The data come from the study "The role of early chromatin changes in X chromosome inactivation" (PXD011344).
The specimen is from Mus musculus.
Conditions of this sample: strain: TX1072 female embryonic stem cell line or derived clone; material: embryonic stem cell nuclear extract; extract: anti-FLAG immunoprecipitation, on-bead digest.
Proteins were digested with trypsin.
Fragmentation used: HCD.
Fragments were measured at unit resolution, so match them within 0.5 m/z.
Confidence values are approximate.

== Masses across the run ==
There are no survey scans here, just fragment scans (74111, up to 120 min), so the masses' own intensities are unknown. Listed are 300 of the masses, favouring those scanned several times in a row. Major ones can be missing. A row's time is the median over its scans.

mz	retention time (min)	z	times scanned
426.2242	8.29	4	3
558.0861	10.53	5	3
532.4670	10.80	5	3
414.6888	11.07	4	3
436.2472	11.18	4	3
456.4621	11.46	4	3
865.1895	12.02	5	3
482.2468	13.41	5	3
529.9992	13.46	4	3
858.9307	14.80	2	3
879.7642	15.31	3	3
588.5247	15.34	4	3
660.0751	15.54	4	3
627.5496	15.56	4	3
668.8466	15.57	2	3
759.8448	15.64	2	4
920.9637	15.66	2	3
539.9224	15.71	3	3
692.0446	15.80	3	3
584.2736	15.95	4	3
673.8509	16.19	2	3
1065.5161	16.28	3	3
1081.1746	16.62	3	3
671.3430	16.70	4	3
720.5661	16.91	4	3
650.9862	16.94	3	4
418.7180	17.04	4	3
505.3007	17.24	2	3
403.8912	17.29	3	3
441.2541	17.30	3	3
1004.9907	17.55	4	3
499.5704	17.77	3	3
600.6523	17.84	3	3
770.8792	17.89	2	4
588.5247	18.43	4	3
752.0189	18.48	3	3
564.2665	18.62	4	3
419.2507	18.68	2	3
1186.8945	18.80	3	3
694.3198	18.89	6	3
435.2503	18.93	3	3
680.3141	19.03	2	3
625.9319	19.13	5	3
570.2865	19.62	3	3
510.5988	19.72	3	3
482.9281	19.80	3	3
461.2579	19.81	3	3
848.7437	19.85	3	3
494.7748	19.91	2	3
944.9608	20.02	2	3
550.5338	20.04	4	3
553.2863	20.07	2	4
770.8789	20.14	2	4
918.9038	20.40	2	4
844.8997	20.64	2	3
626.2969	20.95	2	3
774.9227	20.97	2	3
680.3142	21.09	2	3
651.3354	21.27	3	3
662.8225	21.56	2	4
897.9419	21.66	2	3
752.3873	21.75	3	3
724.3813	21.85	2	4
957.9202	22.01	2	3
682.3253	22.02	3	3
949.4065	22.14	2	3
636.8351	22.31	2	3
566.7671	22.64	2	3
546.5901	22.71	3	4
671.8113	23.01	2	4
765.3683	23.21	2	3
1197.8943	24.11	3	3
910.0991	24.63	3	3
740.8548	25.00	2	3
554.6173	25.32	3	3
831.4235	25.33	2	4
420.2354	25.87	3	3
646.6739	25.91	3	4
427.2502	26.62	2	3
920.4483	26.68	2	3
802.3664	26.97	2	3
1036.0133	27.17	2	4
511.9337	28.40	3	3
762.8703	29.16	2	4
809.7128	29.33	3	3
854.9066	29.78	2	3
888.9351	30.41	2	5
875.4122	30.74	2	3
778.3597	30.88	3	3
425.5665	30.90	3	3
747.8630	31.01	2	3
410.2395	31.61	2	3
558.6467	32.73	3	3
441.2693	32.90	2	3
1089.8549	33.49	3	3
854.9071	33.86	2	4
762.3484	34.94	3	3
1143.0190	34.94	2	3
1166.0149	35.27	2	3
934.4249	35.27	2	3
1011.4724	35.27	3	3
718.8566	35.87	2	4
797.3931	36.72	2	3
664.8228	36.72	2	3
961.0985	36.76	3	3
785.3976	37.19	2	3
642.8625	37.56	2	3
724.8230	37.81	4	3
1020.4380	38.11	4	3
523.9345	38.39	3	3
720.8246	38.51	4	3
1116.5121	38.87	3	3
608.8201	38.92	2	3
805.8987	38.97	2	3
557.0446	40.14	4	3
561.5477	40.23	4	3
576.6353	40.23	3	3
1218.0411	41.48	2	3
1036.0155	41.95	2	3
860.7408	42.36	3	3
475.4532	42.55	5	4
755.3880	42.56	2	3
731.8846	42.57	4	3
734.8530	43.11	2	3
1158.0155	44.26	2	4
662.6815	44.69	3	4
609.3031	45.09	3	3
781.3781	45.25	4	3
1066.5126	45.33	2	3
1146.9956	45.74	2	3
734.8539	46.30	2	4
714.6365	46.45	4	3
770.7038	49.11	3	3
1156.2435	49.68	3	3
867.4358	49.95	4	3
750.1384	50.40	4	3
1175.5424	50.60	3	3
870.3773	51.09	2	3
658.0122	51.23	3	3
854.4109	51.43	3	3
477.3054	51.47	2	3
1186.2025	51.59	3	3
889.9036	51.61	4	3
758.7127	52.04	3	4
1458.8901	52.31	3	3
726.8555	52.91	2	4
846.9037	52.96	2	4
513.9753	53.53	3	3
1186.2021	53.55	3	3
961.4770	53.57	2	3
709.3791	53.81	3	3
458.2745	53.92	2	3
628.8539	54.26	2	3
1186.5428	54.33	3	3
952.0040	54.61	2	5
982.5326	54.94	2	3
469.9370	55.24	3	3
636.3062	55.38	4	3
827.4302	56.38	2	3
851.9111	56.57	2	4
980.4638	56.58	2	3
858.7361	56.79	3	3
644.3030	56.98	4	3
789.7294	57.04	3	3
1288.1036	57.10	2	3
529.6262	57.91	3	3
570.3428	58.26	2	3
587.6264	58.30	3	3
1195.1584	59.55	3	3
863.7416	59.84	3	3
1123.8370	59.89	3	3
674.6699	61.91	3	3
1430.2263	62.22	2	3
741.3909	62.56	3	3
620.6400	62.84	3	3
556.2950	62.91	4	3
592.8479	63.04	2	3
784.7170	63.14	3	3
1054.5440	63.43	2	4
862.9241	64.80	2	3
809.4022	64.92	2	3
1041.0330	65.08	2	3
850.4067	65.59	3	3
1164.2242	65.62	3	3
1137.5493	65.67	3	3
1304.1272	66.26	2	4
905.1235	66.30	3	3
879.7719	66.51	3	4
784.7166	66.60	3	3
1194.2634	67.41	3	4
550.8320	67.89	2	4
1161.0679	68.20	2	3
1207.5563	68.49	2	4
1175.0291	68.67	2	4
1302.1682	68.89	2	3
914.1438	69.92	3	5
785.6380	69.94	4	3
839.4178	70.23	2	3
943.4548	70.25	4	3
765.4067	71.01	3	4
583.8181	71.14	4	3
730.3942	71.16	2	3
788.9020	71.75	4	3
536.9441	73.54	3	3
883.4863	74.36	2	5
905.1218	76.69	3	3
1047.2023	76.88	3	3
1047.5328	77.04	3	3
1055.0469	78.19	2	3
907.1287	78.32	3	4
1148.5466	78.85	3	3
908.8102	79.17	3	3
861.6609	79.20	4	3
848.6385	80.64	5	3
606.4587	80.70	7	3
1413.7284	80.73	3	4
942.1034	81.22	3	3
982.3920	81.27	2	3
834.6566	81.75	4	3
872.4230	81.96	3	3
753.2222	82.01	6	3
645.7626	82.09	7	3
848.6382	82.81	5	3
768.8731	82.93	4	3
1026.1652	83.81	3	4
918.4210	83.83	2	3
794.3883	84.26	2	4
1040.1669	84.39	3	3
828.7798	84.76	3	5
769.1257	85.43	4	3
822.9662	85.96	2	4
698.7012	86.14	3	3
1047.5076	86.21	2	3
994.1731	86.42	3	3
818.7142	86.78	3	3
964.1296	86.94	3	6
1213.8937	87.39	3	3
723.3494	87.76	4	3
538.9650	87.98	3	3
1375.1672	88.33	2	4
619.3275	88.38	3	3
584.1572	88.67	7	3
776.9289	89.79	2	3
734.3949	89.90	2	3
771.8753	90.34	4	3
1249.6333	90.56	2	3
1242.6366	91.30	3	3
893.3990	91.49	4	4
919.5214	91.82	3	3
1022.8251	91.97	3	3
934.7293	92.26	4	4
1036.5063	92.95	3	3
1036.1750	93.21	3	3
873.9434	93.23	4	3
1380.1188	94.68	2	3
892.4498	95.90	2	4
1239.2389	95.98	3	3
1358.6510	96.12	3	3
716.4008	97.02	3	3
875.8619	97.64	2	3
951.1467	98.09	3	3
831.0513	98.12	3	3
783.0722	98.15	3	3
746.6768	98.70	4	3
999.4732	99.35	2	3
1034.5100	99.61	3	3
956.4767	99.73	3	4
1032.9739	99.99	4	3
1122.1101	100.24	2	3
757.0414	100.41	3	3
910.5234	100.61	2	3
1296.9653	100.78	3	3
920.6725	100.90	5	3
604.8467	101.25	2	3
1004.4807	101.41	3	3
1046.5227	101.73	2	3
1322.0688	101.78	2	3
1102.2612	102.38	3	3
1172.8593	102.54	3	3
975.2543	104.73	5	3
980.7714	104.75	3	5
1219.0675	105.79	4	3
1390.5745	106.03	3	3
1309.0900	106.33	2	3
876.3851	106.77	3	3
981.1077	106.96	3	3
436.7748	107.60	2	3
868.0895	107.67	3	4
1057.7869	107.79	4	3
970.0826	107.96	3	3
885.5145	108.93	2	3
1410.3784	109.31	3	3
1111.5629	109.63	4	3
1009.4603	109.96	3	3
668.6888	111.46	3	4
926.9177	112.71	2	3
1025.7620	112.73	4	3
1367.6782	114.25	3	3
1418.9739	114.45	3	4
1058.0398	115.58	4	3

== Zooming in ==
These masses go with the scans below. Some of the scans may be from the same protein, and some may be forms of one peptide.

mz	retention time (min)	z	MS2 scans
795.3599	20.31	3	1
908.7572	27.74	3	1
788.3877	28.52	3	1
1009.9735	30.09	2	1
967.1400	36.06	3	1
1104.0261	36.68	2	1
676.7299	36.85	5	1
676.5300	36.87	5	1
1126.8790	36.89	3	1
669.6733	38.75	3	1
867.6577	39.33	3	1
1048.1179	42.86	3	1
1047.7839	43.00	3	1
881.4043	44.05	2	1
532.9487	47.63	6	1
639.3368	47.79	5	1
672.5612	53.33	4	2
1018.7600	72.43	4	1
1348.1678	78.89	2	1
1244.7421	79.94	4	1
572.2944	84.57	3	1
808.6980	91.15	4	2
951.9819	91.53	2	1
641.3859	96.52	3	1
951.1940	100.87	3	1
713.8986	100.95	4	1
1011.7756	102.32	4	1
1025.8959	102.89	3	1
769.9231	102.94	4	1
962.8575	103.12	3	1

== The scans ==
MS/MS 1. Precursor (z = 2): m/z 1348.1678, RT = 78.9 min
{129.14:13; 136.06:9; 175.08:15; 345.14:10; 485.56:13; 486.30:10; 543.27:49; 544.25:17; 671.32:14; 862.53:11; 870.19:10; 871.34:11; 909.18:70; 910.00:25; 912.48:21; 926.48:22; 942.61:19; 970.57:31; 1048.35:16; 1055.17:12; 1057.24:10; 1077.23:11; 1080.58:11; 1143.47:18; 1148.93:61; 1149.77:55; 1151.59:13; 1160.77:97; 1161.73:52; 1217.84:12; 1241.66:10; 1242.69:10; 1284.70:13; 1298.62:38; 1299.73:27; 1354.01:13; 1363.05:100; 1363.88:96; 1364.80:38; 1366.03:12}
Fragment annotation: 175.08 is y1, 543.27 is y5, 671.32 is y7, 871.34 is y9, 942.61 is y10, 1241.66 is y13, 1298.62 is y14, 1048.35 is y21++, 544.25 is b7, 926.48 is b11, 1151.59 is b13, 1299.73 is y14 isotope
Assignment: GSGTALGGPLDPQFVGPSDASLGAPPSSR
Match probability: 90%
From: FYVE, RhoGEF and PH domain-containing protein 1 (Fgd1, P52734)

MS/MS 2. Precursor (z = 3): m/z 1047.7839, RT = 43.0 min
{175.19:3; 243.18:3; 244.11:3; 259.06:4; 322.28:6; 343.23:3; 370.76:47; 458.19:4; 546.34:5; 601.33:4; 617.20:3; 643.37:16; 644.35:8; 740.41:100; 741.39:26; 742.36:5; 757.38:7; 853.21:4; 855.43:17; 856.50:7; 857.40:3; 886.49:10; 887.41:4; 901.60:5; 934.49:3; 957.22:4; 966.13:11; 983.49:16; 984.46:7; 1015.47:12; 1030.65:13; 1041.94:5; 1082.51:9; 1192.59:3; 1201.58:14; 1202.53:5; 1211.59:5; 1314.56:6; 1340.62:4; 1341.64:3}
Fragment annotation: 175.19 is y1, 546.34 is y5, 643.37 is y6, 322.28 is y6++, 740.41 is y7, 370.76 is y7++, 855.43 is y8, 983.49 is y9, 1082.51 is y10, 1211.59 is y11, 1340.62 is y12, 343.23 is b3, 458.19 is b4, 757.38 is b7, 886.49 is b8, 1015.47 is b9, 1201.58 is b11, 601.33 is b11++, 901.60 is b17++, 966.13 is b18++, 1030.65 is b19++, 1192.59 is b22-H2O++, 1041.94 is precursor-H2O+++, 741.39 is y7 isotope, 856.50 is y8 isotope, 887.41 is b8 isotope, 984.46 is y9 isotope, 1202.53 is b11 isotope, 1341.64 is y12 isotope
Assignment: GREDGELEEGELEDDGAEEVQDPPGGQER
Match probability: 99%
From: a variant or close relative of Zinc finger CCCH domain-containing protein 4 (Zc3h4, Q6ZPZ3)

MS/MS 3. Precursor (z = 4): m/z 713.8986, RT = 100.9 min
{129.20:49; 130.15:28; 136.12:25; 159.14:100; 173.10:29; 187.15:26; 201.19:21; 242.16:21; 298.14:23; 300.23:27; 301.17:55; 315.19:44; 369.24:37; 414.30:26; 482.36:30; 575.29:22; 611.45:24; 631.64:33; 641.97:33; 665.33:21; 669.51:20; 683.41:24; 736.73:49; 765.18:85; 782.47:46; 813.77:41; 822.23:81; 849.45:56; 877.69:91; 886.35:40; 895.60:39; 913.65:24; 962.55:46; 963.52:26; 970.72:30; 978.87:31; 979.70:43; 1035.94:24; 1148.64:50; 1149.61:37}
Fragment annotation: 315.19 is y3, 849.45 is y8, 962.55 is y9, 1148.64 is y10, 575.29 is y10++, 631.64 is y11++, 736.73 is y13++, 765.18 is y14++, 822.23 is y15++, 886.35 is y16++, 978.87 is y17++, 1035.94 is y18++, 813.77 is y22+++, 173.10 is b2, 301.17 is b3, 414.30 is b4, 683.41 is b7, 782.47 is b8, 895.60 is b9, 129.20 is y1-H2O, 201.19 is y2-NH3, 298.14 is y3-NH3, 665.33 is b7-H2O, 159.14 is immonium W, 963.52 is y9 isotope, 1149.61 is y10 isotope
Assignment: TAQLPTAVLWQNGPLLWIHPNVSPAK with an M+1 precursor
Match probability: 75%
Alternative assignments: TAQLPTAVLWQN[Deamidated]GPLLWIHPNVSPAK [15%]
The 1 Da shift has two readings: isotope or deamidation.
From: Putative gag-pol protein (gag-pol, A0A346I7J8)

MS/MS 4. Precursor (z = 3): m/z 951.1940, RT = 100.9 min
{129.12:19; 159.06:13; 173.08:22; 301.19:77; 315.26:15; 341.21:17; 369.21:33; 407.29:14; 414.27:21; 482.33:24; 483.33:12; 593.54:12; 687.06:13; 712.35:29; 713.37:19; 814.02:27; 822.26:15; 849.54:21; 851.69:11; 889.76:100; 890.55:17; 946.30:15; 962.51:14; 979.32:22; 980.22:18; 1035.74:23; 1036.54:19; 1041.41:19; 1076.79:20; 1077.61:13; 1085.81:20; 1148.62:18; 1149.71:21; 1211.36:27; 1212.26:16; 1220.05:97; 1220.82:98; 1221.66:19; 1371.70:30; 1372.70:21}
Fragment annotation: 315.26 is y3, 712.35 is y7, 849.54 is y8, 962.51 is y9, 1148.62 is y10, 822.26 is y15++, 979.32 is y17++, 1035.74 is y18++, 1220.05 is y22++, 173.08 is b2, 301.19 is b3, 414.27 is b4, 129.12 is y1-H2O, 159.06 is immonium W
Assignment: TAQLPTAVLWQNGPLLWIHPNVSPAK
Match probability: 90%
From: Putative gag-pol protein (gag-pol, A0A346I7J8)

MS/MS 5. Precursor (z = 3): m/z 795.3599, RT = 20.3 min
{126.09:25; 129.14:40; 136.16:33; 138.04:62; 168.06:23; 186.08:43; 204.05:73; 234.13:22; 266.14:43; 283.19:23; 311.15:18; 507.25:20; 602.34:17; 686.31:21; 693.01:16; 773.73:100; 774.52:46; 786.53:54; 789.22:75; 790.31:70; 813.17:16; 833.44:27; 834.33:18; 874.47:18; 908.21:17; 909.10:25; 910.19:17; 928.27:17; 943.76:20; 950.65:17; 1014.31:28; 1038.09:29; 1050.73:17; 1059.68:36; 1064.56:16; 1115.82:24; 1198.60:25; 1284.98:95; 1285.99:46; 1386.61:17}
Fragment annotation: none
Assignment: no reliable match

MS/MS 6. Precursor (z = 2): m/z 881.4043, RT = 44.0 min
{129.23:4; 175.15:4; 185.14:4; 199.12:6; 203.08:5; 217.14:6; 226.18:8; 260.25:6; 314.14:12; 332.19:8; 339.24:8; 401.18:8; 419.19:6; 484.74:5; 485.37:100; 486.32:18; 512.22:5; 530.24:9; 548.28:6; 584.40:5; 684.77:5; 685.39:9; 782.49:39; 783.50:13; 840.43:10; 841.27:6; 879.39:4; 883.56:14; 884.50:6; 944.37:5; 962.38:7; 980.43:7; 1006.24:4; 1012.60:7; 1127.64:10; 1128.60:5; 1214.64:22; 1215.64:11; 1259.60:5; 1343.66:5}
Fragment annotation: 260.25 is y2, 485.37 is y4, 584.40 is y5, 685.39 is y6, 782.49 is y7, 883.56 is y8, 1012.60 is y9, 1127.64 is y10, 1214.64 is y11, 1343.66 is y12, 203.08 is b2, 332.19 is b3, 419.19 is b4, 548.28 is b5, 879.39 is b8, 980.43 is b9, 129.23 is y1-H2O, 185.14 is b2-H2O, 314.14 is b3-H2O, 401.18 is b4-H2O, 530.24 is b5-H2O, 962.38 is b9-H2O, 1259.60 is b12-H2O, 175.15 is a2, 486.32 is y4 isotope, 783.50 is y7 isotope, 884.50 is y8 isotope, 1128.60 is y10 isotope, 1215.64 is y11 isotope
Assignment: DSESESDETPTVPQLK
Match probability: 99%
From: H/ACA ribonucleoprotein complex subunit DKC1 (Dkc1, Q9ESX5)

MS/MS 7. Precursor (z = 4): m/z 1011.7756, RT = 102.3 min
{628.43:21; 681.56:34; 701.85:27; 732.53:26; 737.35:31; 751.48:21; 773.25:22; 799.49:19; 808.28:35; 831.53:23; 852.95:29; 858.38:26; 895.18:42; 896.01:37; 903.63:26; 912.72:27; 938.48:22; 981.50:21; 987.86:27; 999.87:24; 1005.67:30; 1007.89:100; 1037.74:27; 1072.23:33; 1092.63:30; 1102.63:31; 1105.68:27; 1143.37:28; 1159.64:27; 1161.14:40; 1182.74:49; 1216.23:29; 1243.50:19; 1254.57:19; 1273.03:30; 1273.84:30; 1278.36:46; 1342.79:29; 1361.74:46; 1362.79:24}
Fragment annotation: 732.53 is y6, 831.53 is y7, 1361.74 is y12, 681.56 is y12++, 1102.63 is y19++, 773.25 is y20+++, 1182.74 is y31+++, 1273.84 is b12, 701.85 is b13++, 751.48 is b14++, 808.28 is b15++, 1161.14 is b21++, 1278.36 is b23++, 895.18 is b24+++, 1005.67 is b27+++, 1072.23 is b29+++ or y28-H2O+++, 1362.79 is y12 isotope
Assignment: NLGDVGEKETETEVLLLEHDVPHQPFSQAVLSFLPR
Match probability: 90%
From: Exosome complex exonuclease RRP44 (Dis3, Q9CSH3)

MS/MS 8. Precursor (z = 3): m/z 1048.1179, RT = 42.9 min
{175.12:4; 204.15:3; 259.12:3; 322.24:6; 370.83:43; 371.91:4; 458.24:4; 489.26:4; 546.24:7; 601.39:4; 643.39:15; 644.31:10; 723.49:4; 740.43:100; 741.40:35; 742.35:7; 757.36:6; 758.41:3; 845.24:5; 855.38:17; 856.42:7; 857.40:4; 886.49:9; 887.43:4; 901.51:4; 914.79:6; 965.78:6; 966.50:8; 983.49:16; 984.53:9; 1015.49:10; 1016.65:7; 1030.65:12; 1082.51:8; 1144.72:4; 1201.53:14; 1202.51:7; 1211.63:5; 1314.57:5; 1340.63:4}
Fragment annotation: 175.12 is y1, 489.26 is y4, 546.24 is y5, 643.39 is y6, 322.24 is y6++, 740.43 is y7, 370.83 is y7++, 855.38 is y8, 983.49 is y9, 1082.51 is y10, 1211.63 is y11, 1340.63 is y12, 458.24 is b4, 757.36 is b7, 886.49 is b8, 1015.49 is b9, 601.39 is b11++, 1314.57 is b12, 901.51 is b17++, 1030.65 is b19++, 1201.53 is b11 or b22++, 741.40 is y7 isotope, 758.41 is b7 isotope, 856.42 is y8 isotope, 887.43 is b8 isotope, 984.53 is y9 isotope, 1016.65 is b9 isotope
Assignment: GREDGELEEGELEDDGAEEVQDPPGGQER with an M+1 precursor
Match probability: 90%
From: a variant or close relative of Zinc finger CCCH domain-containing protein 4 (Zc3h4, Q6ZPZ3)

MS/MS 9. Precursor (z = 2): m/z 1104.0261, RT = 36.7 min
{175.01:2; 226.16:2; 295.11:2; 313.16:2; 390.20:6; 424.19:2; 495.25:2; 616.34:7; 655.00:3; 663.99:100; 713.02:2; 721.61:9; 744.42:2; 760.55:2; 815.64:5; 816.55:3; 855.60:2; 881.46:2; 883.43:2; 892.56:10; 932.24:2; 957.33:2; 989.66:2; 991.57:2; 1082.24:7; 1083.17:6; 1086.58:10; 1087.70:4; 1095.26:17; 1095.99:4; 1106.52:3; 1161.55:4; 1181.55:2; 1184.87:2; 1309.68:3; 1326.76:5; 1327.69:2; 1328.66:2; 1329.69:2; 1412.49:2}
Fragment annotation: 175.01 is y1, 390.20 is y4, 616.34 is y6, 744.42 is y7, 1326.76 is y13, 663.99 is y13++, 721.61 is y14++, 892.56 is y18++, 295.11 is b2, 424.19 is b3, 495.25 is b4, 881.46 is b8, 883.43 is y8-NH3, 1309.68 is y13-NH3, 655.00 is y13-H2O++, 991.57 is b10-H2O, 1161.55 is b12-H2O, 1095.26 is precursor-H2O++, 1327.69 is y13 isotope
Assignment: FFEAAAEDGAGLQRQPETGGR
Match probability: 90%
From: MISP family member 3 (Misp3, A0A087WQ89)

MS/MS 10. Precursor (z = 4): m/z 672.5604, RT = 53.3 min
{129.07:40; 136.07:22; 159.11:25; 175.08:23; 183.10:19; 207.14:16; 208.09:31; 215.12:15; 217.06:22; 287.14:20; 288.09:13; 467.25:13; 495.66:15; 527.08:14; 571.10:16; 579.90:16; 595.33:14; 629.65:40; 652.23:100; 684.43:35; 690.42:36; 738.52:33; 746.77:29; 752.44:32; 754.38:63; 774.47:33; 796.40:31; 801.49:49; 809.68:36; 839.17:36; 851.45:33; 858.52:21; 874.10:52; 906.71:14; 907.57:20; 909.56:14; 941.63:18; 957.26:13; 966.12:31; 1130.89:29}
Fragment annotation: 175.08 is y1, 595.33 is y5, 796.40 is y7, 467.25 is y8++, 738.52 is y12++, 851.45 is y14++, 966.12 is y16++, 690.42 is y17+++, 752.44 is y18+++, 287.14 is b2, 858.52 is b6, 136.07 is immonium Y, 159.11 is immonium W
Assignment: [Acetyl]-MLFWHTQPEHYNQHNSGSYLR
Match probability: 99%
From: Transcription factor CP2-like protein 1 (Tfcp2l1, Q3UNW5)

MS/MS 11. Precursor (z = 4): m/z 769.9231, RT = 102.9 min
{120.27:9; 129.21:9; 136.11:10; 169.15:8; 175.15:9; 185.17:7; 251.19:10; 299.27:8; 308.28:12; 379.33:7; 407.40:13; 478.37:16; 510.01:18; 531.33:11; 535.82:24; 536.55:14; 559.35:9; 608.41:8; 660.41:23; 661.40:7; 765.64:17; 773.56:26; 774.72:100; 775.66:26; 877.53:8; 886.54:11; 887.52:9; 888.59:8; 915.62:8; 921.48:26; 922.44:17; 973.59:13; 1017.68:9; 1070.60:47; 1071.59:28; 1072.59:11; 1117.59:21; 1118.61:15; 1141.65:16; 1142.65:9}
Fragment annotation: 175.15 is y1, 531.33 is y4, 660.41 is y5, 773.56 is y6, 886.54 is y7, 973.59 is y8, 1070.60 is y9, 535.82 is y9++, 1141.65 is y10, 774.72 is y14++, 251.19 is b2, 921.48 is b9, 510.01 is b10++, 1117.59 is b11, 559.35 is b11++, 661.40 is y5 isotope, 922.44 is b9 isotope, 1071.59 is y9 isotope, 1118.61 is b11 isotope, 1142.65 is y10 isotope
Assignment: LHPAVQDGCPVLGQLPPLVAPSLLEQEVR with an M+1 precursor
Match probability: 90%
From: MISP family member 3 (Misp3, A0A087WQ89)

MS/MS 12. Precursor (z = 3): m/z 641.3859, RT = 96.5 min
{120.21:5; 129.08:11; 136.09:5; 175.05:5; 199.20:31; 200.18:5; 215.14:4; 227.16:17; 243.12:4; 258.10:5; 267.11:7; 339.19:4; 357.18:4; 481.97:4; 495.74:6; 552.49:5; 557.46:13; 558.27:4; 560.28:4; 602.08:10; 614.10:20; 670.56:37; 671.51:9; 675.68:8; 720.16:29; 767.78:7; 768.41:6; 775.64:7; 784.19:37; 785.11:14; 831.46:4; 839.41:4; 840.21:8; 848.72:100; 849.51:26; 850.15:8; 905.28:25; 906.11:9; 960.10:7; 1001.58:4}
Fragment annotation: 175.05 is y1, 557.46 is y9++, 614.10 is y10++, 670.56 is y11++, 720.16 is y12++, 784.19 is y13++, 848.72 is y14++, 905.28 is y15++, 227.16 is b2, 199.20 is a2
Assignment: LLEQVLLVLEAERLQR
Match probability: 99%
From: Nucleolar protein 9 (Nop9, Q8BMC4)

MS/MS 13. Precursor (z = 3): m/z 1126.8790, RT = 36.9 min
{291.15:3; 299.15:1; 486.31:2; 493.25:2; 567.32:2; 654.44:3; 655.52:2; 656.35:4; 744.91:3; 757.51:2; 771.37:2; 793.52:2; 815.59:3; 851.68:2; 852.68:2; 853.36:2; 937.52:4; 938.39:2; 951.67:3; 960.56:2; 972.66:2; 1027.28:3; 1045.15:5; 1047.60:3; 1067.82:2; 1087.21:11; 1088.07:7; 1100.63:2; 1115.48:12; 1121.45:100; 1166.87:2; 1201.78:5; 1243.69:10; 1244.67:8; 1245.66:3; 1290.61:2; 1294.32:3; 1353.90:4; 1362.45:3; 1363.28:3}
Fragment annotation: 291.15 is y3, 493.25 is y5, 656.35 is y6, 771.37 is y7, 1047.60 is y9, 1290.61 is y11, 937.52 is y16++, 1201.78 is y21++, 1294.32 is y23++, 951.67 is y25+++, 1166.87 is b21++
Assignment: QGLLDKHGKPTDNTPATWKQDYIDYSDSGK
Match probability: 90%
From: H/ACA ribonucleoprotein complex subunit DKC1 (Dkc1, Q9ESX5)

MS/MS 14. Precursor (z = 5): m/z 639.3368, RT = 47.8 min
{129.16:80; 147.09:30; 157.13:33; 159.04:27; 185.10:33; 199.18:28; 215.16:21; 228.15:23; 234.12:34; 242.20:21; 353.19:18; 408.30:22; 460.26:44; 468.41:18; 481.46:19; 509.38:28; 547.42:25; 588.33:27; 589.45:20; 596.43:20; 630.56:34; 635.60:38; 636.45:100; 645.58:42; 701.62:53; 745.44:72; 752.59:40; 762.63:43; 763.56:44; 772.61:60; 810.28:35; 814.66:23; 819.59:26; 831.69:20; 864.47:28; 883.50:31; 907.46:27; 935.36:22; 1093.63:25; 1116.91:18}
Fragment annotation: 147.09 is y1, 234.12 is y2, 460.26 is y4, 588.33 is y5, 814.66 is y7, 481.46 is y8++, 935.36 is y16++, 762.63 is b13++, 819.59 is b14++, 883.50 is b15++, 1116.91 is b19++, 831.69 is b21+++, 129.16 is y1-H2O, 1093.63 is b9-NH3
Assignment: KDRKPLQEDDVAEIQHAEEFLIKPESK
Match probability: 90%
From: H/ACA ribonucleoprotein complex subunit DKC1 (Dkc1, Q9ESX5)

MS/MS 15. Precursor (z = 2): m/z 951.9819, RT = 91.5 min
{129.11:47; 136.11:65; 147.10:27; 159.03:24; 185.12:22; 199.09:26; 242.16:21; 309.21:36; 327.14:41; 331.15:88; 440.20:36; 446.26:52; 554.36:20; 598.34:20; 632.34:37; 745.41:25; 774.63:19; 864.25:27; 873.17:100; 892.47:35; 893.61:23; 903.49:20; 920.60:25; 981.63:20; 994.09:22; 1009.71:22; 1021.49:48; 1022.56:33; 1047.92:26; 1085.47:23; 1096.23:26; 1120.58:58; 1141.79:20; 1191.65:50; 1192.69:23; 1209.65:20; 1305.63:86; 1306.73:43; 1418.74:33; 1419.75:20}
Fragment annotation: 147.10 is y1, 331.15 is y3, 446.26 is y4, 632.34 is y5, 745.41 is y6, 892.47 is y7, 1021.49 is y8, 1120.58 is y9, 1191.65 is y10, 1305.63 is y11, 1418.74 is y12, 873.17 is y15++, 598.34 is b6, 129.11 is y1-H2O, 893.61 is y7 isotope, 1022.56 is y8 isotope, 1192.69 is y10 isotope, 1306.73 is y11 isotope, 1419.75 is y12 isotope
Assignment: ASPTQLNAVEFLWDPSK
Match probability: 99%
From: Transcription factor CP2-like protein 1 (Tfcp2l1, Q3UNW5)

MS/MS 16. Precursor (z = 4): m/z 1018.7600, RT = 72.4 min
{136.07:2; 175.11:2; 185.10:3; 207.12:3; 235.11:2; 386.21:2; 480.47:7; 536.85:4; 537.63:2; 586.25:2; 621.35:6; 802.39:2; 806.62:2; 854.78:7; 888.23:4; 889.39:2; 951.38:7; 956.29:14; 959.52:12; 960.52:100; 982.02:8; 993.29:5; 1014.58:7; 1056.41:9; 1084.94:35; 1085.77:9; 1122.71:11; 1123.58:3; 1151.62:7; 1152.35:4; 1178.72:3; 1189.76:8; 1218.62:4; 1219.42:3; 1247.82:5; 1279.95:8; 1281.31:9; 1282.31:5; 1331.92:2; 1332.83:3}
Fragment annotation: 175.11 is y1, 621.35 is y5, 959.52 is y8, 480.47 is y8++, 536.85 is y9++, 1332.83 is y11, 982.02 is y17++, 1281.31 is y22++, 1331.92 is y23++, 888.23 is y23+++, 1084.94 is y29+++, 1122.71 is y30+++, 1189.76 is y32+++, 1218.62 is y33+++, 1279.95 is y35+++, 235.11 is b2, 802.39 is b8-H2O, 207.12 is a2, 136.07 is immonium Y
Assignment: FSPSSNSISSTSNLTPTFRPSSSIQQMEIPLKPAYDR with an M+1 precursor
Match probability: 85%
From: Protein TANC2 (Tanc2, A2A690)

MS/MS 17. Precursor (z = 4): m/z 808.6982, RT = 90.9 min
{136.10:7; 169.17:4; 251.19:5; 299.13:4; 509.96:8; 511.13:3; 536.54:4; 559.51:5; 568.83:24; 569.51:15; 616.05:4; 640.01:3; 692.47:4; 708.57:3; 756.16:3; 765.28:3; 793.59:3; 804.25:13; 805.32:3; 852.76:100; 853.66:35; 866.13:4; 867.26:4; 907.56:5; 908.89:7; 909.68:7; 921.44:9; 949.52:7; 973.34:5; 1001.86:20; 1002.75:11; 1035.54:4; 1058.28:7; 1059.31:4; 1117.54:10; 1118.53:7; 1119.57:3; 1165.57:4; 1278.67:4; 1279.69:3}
Fragment annotation: 852.76 is y15++, 568.83 is y15+++, 973.34 is y17++, 1001.86 is y18++, 1058.28 is y19++, 251.19 is b2, 921.44 is b9, 509.96 is b10++, 1117.54 is b11, 616.05 is b12++, 708.57 is b14++, 1118.53 is b11 isotope
Assignment: LHPAVQDGCPVLGQLPPLVAPSLLEQEVRR
Match probability: 90%
From: MISP family member 3 (Misp3, A0A087WQ89)

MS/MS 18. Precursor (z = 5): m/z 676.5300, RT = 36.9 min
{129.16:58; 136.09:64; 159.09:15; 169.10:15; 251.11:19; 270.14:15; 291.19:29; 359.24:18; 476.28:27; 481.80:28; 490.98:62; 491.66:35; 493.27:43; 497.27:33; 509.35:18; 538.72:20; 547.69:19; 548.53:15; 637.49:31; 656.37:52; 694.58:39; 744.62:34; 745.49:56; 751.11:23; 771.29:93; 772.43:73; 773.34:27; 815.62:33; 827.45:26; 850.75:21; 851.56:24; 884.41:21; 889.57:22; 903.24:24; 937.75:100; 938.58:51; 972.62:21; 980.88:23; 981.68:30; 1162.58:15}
Same neutral mass as scan 13, in a different charge state and at about the same time. Shared peaks include scan 13's y3, y5, y6, y7 and y16++.
Fragment annotation: 291.19 is y3, 493.27 is y5, 656.37 is y6, 771.29 is y7, 884.41 is y8, 1162.58 is y10, 937.75 is y16++, 980.88 is b18++, 129.16 is y1-H2O, 476.28 is y5-NH3, 169.10 is b2-NH3, 509.35 is b5-H2O, 637.49 is b6-H2O, 136.09 is immonium Y, 159.09 is immonium W
Assignment: QGLLDKHGKPTDNTPATWKQDYIDYSDSGK
Match probability: 90%
From: H/ACA ribonucleoprotein complex subunit DKC1 (Dkc1, Q9ESX5)

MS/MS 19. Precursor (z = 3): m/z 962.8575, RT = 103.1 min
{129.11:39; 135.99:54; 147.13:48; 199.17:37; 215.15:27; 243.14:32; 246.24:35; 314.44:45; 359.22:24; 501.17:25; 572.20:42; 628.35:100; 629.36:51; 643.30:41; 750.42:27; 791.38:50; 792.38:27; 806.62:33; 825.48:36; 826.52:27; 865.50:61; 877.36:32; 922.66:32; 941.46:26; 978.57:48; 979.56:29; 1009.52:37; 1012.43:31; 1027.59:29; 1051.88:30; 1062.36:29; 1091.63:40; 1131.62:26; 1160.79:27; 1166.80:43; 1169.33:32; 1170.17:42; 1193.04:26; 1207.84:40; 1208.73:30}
Fragment annotation: 147.13 is y1, 750.42 is y7, 865.50 is y8, 978.57 is y9, 1091.63 is y10, 1051.88 is y19++, 1166.80 is y21++, 243.14 is b2, 806.62 is b14++, 129.11 is y1-H2O, 215.15 is a2, 979.56 is y9 isotope
Assignment: LEAQLTENNIVKEELALLDGSNVVFK
Match probability: 90%
From: Prefoldin subunit 6 (Pfdn6, Q03958)

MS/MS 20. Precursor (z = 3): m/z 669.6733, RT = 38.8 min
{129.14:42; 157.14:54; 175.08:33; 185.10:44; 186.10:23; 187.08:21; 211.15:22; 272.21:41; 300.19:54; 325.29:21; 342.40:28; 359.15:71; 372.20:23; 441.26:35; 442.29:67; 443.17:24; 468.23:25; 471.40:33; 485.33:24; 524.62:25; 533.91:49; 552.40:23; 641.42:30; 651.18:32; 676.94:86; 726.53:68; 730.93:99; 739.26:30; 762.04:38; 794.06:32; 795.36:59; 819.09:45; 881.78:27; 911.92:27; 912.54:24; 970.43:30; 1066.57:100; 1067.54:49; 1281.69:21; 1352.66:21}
Fragment annotation: 175.08 is y1, 359.15 is y3, 1066.57 is y9, 533.91 is y9++, 1281.69 is y11, 641.42 is y11++, 1352.66 is y12, 676.94 is y12++, 726.53 is y13++, 762.04 is y14++, 819.09 is y15++, 911.92 is y17++, 185.10 is b2, 300.19 is b3, 471.40 is b10++, 468.23 is b5-NH3, 795.36 is b9-H2O, 272.21 is a3, 157.14 is a2 or y1-H2O, 485.33 is b5 or y8++, 1067.54 is y9 isotope
Assignment: LADANAVASQPHSSWIPSR
Match probability: 99%
From: Ankyrin repeat domain-containing protein SOWAHB (Sowahb, Q8BZW2)

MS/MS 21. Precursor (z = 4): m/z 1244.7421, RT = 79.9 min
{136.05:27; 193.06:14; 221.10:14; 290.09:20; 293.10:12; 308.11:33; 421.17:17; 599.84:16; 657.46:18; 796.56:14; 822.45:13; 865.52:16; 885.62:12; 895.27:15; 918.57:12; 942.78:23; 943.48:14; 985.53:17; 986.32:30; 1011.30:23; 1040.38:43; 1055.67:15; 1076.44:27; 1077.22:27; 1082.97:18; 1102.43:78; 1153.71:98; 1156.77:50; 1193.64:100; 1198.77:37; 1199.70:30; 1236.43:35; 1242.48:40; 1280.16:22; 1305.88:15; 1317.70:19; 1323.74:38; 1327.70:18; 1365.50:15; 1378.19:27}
Fragment annotation: 822.45 is y6, 1198.77 is y9, 599.84 is y9++, 657.46 is y10++, 796.56 is y12++, 918.57 is y14++, 1327.70 is y21++, 885.62 is y21+++, 942.78 is y23+++, 1040.38 is y25+++, 1102.43 is y27+++, 1156.77 is y28+++, 1242.48 is y30+++, 221.10 is b2, 308.11 is b3, 865.52 is b14++, 290.09 is b3-H2O, 421.17 is b4-H2O, 193.06 is a2, 1011.30 is y16++ or b16++, 136.05 is immonium Y, 1199.70 is y9 isotope
Assignment: GYSMYEDYENEQYGEYEGDEEEDMGKEDYDDFTKELNQYR
Match probability: 90%
From: Zinc finger CCCH domain-containing protein 4 (Zc3h4, Q6ZPZ3)

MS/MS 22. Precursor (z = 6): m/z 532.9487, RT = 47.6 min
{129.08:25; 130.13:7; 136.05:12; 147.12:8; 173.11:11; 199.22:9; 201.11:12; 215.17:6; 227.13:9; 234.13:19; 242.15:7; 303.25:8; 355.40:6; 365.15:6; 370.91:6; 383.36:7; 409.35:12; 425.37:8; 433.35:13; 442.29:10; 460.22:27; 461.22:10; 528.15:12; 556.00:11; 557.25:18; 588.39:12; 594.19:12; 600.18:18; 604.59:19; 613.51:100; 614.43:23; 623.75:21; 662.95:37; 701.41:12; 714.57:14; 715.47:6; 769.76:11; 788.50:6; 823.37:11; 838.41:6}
Same neutral mass as scan 14, in a different charge state and at about the same time. Recurring here: scan 14's y1, y2, y4 and y5.
Fragment annotation: 147.12 is y1, 234.13 is y2, 460.22 is y4, 588.39 is y5, 701.41 is y6, 714.57 is y12++, 557.25 is y14+++, 600.18 is y15+++, 623.75 is y16+++, 201.11 is b3++, 556.00 is b9++, 613.51 is b10++, 662.95 is b11++, 129.08 is y1-H2O, 227.13 is b2-NH3, 461.22 is y4 isotope
Assignment: KDRKPLQEDDVAEIQHAEEFLIKPESK
Match probability: 99%
From: H/ACA ribonucleoprotein complex subunit DKC1 (Dkc1, Q9ESX5)

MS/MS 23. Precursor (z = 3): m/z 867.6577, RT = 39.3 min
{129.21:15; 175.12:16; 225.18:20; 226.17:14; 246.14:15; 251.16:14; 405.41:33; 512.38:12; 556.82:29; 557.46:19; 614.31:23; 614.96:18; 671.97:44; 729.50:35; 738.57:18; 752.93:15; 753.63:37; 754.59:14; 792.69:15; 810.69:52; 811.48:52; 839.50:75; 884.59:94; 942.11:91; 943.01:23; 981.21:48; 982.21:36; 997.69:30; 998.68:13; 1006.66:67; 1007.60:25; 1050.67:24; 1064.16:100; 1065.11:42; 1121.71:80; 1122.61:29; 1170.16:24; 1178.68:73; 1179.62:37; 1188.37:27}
Fragment annotation: 175.12 is y1, 405.41 is y8++, 556.82 is y11++, 614.31 is y12++, 671.97 is y13++, 729.50 is y14++, 884.59 is y16++, 942.11 is y17++, 1006.66 is y18++, 1064.16 is y19++, 1121.71 is y20++, 1178.68 is y21++, 246.14 is b3, 839.50 is b15++, 810.69 is b14++ or y15++, 981.21 is b9 or y10
Assignment: GGMNDDEDFYDDDMGDGGGGSYRR
Match probability: 99%
From: Zinc finger CCCH domain-containing protein 4 (Zc3h4, Q6ZPZ3)

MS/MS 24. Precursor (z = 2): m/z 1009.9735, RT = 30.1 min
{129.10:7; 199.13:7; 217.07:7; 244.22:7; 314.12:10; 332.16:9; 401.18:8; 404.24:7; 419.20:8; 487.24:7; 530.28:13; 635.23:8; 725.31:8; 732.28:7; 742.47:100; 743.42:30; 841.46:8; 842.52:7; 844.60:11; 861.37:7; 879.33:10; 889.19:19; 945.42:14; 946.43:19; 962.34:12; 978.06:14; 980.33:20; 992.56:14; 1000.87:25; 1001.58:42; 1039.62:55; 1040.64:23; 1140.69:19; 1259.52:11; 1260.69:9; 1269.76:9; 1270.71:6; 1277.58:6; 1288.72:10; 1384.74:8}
Against scan 6, this peptide measures about 257.14 Da heavier. Shared peaks include that scan's b3, b4, b8 and b9. Moved by the same mass: scan 6's y4 to 742.47 (y6 here), y5 to 841.46 (y7 here), y7 to 1039.62 (y9 here), y8 to 1140.69 (y10 here), y9 to 1269.76 (y11 here).
Fragment annotation: 404.24 is y3, 742.47 is y6, 841.46 is y7, 1039.62 is y9, 1140.69 is y10, 1269.76 is y11, 1384.74 is y12, 844.60 is y15++, 332.16 is b3, 419.20 is b4, 635.23 is b6, 879.33 is b8, 980.33 is b9, 1277.58 is b12, 129.10 is y1-H2O, 314.12 is b3-H2O, 401.18 is b4-H2O, 530.28 is b5-H2O, 732.28 is b7-H2O, 861.37 is b8-H2O, 962.34 is b9-H2O, 1259.52 is b12-H2O, 1000.87 is precursor-H2O++, 743.42 is y6 isotope, 1040.64 is y9 isotope, 1260.69 is b12-H2O isotope, 1270.71 is y11 isotope
Assignment: DSESESDETPTVPQLKEK
Match probability: 99%
From: H/ACA ribonucleoprotein complex subunit DKC1 (Dkc1, Q9ESX5)

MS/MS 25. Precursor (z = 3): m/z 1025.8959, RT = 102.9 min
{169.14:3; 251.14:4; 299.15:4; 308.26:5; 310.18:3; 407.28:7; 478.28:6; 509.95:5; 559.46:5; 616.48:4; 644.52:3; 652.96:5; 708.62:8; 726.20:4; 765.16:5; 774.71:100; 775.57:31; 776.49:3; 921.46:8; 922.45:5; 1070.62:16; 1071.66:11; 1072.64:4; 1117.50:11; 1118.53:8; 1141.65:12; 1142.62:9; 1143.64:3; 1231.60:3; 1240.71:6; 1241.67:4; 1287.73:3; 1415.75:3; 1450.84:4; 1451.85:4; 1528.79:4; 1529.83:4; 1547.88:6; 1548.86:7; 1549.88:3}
Against scan 17, the neutral mass is about 156.10 Da lighter. The peaks in common include scan 17's b2, b9, b10++, b11 and b14++. Moved by the same mass, divided by the ion's charge: that scan's y15++ to 774.71 (y14++ here).
Fragment annotation: 1070.62 is y9, 1141.65 is y10, 1240.71 is y11, 1450.84 is y13, 1547.88 is y14, 774.71 is y14++, 251.14 is b2, 921.46 is b9, 509.95 is b10++, 1117.50 is b11, 559.46 is b11++, 1287.73 is b13, 644.52 is b13++, 1415.75 is b14, 708.62 is b14++, 1528.79 is b15, 765.16 is b15++, 1529.83 is y14-H2O, 922.45 is b9 isotope, 1071.66 is y9 isotope, 1118.53 is b11 isotope, 1142.62 is y10 isotope, 1241.67 is y11 isotope
Assignment: LHPAVQDGCPVLGQLPPLVAPSLLEQEVR
Match probability: 90%
From: MISP family member 3 (Misp3, A0A087WQ89)

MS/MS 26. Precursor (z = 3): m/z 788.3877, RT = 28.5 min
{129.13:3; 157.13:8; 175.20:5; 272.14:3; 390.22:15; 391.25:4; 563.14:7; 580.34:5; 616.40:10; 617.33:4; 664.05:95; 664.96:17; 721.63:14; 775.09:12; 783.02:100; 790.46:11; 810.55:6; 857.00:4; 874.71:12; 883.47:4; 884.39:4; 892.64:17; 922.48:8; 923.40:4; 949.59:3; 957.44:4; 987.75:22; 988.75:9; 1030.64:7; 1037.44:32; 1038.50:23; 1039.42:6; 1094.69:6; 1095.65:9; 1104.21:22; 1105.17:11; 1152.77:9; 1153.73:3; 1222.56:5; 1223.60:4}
Relative to scan 9, the neutral mass is about 156.10 Da heavier. The peaks in common include that scan's y1, y4, y6, y13++, y14++ and y18++. Shifted by that mass: that scan's b3 to 580.34 (b4 here), b8 to 1037.44 (b9 here).
Fragment annotation: 175.20 is y1, 390.22 is y4, 616.40 is y6, 664.05 is y13++, 721.63 is y14++, 857.00 is y17++, 892.64 is y18++, 957.44 is y19++, 1030.64 is y20++, 1104.21 is y21++, 580.34 is b4, 922.48 is b8, 1037.44 is b9, 1094.69 is b10, 1222.56 is b12, 810.55 is b15++, 874.71 is b16++, 987.75 is b18++, 157.13 is y1-H2O, 272.14 is y3-NH3, 129.13 is a1, 391.25 is y4 isotope, 617.33 is y6 isotope, 923.40 is b8 isotope, 1038.50 is b9 isotope, 1223.60 is b12 isotope
Assignment: RFFEAAAEDGAGLQRQPETGGR
Match probability: 99%
From: MISP family member 3 (Misp3, A0A087WQ89)

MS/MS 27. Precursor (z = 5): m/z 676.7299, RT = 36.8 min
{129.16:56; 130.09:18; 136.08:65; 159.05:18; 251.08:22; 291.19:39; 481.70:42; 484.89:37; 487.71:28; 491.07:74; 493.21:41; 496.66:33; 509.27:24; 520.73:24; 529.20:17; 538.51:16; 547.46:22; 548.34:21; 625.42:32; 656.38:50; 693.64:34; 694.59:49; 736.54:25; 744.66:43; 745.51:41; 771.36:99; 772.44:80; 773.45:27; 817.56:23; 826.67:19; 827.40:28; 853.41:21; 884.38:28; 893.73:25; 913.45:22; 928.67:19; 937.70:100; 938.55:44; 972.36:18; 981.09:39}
Fragment annotation: 291.19 is y3, 493.21 is y5, 656.38 is y6, 771.36 is y7, 884.38 is y8, 853.41 is y14++, 937.70 is y16++, 625.42 is y16+++, 981.09 is b18++, 129.16 is y1-H2O, 928.67 is y16-H2O++, 509.27 is b5-H2O, 136.08 is immonium Y, 159.05 is immonium W
Assignment: QGLLDKHGKPTDNTPATWKQDYIDYSDSGK with an M+1 precursor
Match probability: 80%
From: H/ACA ribonucleoprotein complex subunit DKC1 (Dkc1, Q9ESX5), if the peptide is right

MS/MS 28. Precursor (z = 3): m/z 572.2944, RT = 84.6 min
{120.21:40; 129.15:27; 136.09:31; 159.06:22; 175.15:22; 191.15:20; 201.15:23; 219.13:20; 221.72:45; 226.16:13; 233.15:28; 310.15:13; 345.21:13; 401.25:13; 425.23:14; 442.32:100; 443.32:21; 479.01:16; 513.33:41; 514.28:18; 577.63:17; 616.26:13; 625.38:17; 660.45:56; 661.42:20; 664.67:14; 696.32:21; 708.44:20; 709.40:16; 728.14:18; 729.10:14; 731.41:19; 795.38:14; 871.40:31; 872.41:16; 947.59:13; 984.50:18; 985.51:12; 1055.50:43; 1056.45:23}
Fragment annotation: 175.15 is y1, 345.21 is y3, 442.32 is y4, 221.72 is y4++, 513.33 is y5, 660.45 is y6, 731.41 is y7, 577.63 is y11++, 728.14 is y13++, 871.40 is b7, 984.50 is b8, 1055.50 is b9, 425.23 is y4-NH3, 233.15 is a2, 120.21 is immonium F, 159.06 is immonium W, 443.32 is y4 isotope, 514.28 is y5 isotope, 661.42 is y6 isotope, 872.41 is b7 isotope, 985.51 is b8 isotope, 1056.45 is b9 isotope
Assignment: FLWDHGDIAFAPLGR
Match probability: 99%
From: TATA box-binding protein-associated factor RNA polymerase I subunit C (Taf1c, Q6PDZ2)

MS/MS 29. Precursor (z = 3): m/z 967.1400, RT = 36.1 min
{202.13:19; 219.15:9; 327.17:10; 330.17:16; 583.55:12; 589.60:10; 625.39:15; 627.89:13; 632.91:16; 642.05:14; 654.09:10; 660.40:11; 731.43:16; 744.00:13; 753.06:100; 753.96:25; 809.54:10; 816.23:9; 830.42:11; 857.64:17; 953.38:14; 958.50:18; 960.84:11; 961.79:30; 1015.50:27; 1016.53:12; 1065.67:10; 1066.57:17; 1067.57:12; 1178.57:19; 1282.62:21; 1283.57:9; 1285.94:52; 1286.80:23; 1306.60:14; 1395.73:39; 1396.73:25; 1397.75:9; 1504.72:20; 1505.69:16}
Fragment annotation: 660.40 is y6, 731.43 is y7, 830.42 is y8, 958.50 is y9, 1015.50 is y10, 1178.57 is y11, 625.39 is y12++, 1306.60 is y13, 654.09 is y13++, 1504.72 is y15, 753.06 is y15++, 809.54 is y16++, 953.38 is y19++, 1285.94 is y26++, 857.64 is y26+++, 202.13 is b2, 330.17 is b3, 1282.62 is b13, 642.05 is b13++, 1395.73 is b14, 1016.53 is y10 isotope, 1283.57 is b13 isotope, 1396.73 is b14 isotope, 1505.69 is y15 isotope
Assignment: SNQPSSAVHSSTVIPTGAYGQVAHSMASK
Match probability: 90%
From: Protein TANC2 (Tanc2, A2A690)

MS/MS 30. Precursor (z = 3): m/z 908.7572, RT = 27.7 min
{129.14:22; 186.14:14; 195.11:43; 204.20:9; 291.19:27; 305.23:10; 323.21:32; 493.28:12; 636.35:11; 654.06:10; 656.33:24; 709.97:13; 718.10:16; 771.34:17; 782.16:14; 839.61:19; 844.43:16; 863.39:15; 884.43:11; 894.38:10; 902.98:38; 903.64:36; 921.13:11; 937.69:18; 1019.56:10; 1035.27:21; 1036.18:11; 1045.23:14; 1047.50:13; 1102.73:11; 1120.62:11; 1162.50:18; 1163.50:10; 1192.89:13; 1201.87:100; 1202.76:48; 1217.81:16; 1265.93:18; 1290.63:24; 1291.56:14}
Relative to scan 18, this peptide measures about 654.36 Da lighter. Shared peaks include that scan's y3, y5, y6, y7, y8, y10 and y16++. Moved by the same mass, divided by the ion's charge: scan 18's b18++ to 654.06 (b12++ here).
Fragment annotation: 204.20 is y2, 291.19 is y3, 493.28 is y5, 656.33 is y6, 771.34 is y7, 884.43 is y8, 1047.50 is y9, 1162.50 is y10, 1290.63 is y11, 709.97 is y12++, 937.69 is y16++, 1045.23 is y18++, 1102.73 is y19++, 1201.87 is y21++, 1265.93 is y22++, 863.39 is y23+++, 195.11 is b2, 323.21 is b3, 636.35 is b6, 1019.56 is b10, 1120.62 is b11, 654.06 is b12++, 718.10 is b13++, 782.16 is b14++, 839.61 is b15++, 921.13 is b16++, 1035.27 is b18++, 1217.81 is b21++, 129.14 is y1-H2O, 186.14 is y2-H2O, 305.23 is b3-H2O, 844.43 is y22+++ or y14-H2O++, 902.98 is precursor-H2O+++, 1163.50 is y10 isotope, 1291.56 is y11 isotope
Assignment: HGKPTDNTPATWKQDYIDYSDSGK
Match probability: 99%
From: H/ACA ribonucleoprotein complex subunit DKC1 (Dkc1, Q9ESX5)

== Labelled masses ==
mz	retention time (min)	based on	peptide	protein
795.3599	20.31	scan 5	unlabelled	-
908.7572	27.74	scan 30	HGKPTDNTPATWKQDYIDYSDSGK	Dkc1
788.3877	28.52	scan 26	RFFEAAAEDGAGLQRQPETGGR	Misp3
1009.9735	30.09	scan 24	DSESESDETPTVPQLKEK	Dkc1
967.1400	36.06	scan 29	SNQPSSAVHSSTVIPTGAYGQVAHSMASK	Tanc2
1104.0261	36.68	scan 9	FFEAAAEDGAGLQRQPETGGR	Misp3
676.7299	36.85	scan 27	QGLLDKHGKPTDNTPATWKQDYIDYSDSGK with an M+1 precursor (uncertain)	Dkc1, if the peptide is right
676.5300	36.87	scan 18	QGLLDKHGKPTDNTPATWKQDYIDYSDSGK	Dkc1
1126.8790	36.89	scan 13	QGLLDKHGKPTDNTPATWKQDYIDYSDSGK	Dkc1
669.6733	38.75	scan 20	LADANAVASQPHSSWIPSR	Sowahb
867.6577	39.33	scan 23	GGMNDDEDFYDDDMGDGGGGSYRR	Zc3h4
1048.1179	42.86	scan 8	GREDGELEEGELEDDGAEEVQDPPGGQER with an M+1 precursor	a variant or close relative of Zc3h4
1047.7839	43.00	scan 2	GREDGELEEGELEDDGAEEVQDPPGGQER	a variant or close relative of Zc3h4
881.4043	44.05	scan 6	DSESESDETPTVPQLK	Dkc1
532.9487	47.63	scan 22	KDRKPLQEDDVAEIQHAEEFLIKPESK	Dkc1
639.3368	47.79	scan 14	KDRKPLQEDDVAEIQHAEEFLIKPESK	Dkc1
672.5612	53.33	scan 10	[Acetyl]-MLFWHTQPEHYNQHNSGSYLR	Tfcp2l1
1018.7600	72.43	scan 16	FSPSSNSISSTSNLTPTFRPSSSIQQMEIPLKPAYDR with an M+1 precursor	Tanc2
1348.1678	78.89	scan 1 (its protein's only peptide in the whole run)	GSGTALGGPLDPQFVGPSDASLGAPPSSR	Fgd1 (rests on one peptide)
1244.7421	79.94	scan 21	GYSMYEDYENEQYGEYEGDEEEDMGKEDYDDFTKELNQYR	Zc3h4
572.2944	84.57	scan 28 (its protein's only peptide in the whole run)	FLWDHGDIAFAPLGR	Taf1c (rests on one peptide)
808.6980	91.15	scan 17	LHPAVQDGCPVLGQLPPLVAPSLLEQEVRR	Misp3
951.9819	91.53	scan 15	ASPTQLNAVEFLWDPSK	Tfcp2l1
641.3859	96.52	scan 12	LLEQVLLVLEAERLQR	Nop9
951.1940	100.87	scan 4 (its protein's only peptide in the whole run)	TAQLPTAVLWQNGPLLWIHPNVSPAK	gag-pol (rests on one peptide)
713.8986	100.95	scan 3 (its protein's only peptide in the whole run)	TAQLPTAVLWQNGPLLWIHPNVSPAK with an M+1 precursor (uncertain)	gag-pol (rests on one peptide)
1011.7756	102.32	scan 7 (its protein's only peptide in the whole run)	NLGDVGEKETETEVLLLEHDVPHQPFSQAVLSFLPR	Dis3 (rests on one peptide)
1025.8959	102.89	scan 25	LHPAVQDGCPVLGQLPPLVAPSLLEQEVR	Misp3
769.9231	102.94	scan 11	LHPAVQDGCPVLGQLPPLVAPSLLEQEVR with an M+1 precursor	Misp3
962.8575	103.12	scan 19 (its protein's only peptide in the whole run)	LEAQLTENNIVKEELALLDGSNVVFK	Pfdn6 (rests on one peptide)

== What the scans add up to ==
- Scans 2, 8, 21 and 23: 3 peptides of Zinc finger CCCH domain-containing protein 4 (Zc3h4, Q6ZPZ3) or of its close relatives.
- Scans 6, 13, 14, 18, 22, 24 and 30: 5 peptides of H/ACA ribonucleoprotein complex subunit DKC1 (Dkc1, Q9ESX5). These scans cover residues 17-43, 395-424 and 450-467 of its 509 residues. Scan 27 may belong here too.
- Scans 9, 11, 17, 25 and 26: 4 peptides of MISP family member 3 (Misp3, A0A087WQ89). These scans cover residues 101-152 of its 206 residues.
- Scans 10 and 15: 2 peptides of Transcription factor CP2-like protein 1 (Tfcp2l1, Q3UNW5). These scans cover residues 1-21 and 145-161 of its 479 residues.
- Scans 16 and 29: 2 peptides of Protein TANC2 (Tanc2, A2A690). These scans cover residues 1619-1647 and 1786-1822 of its 1994 residues.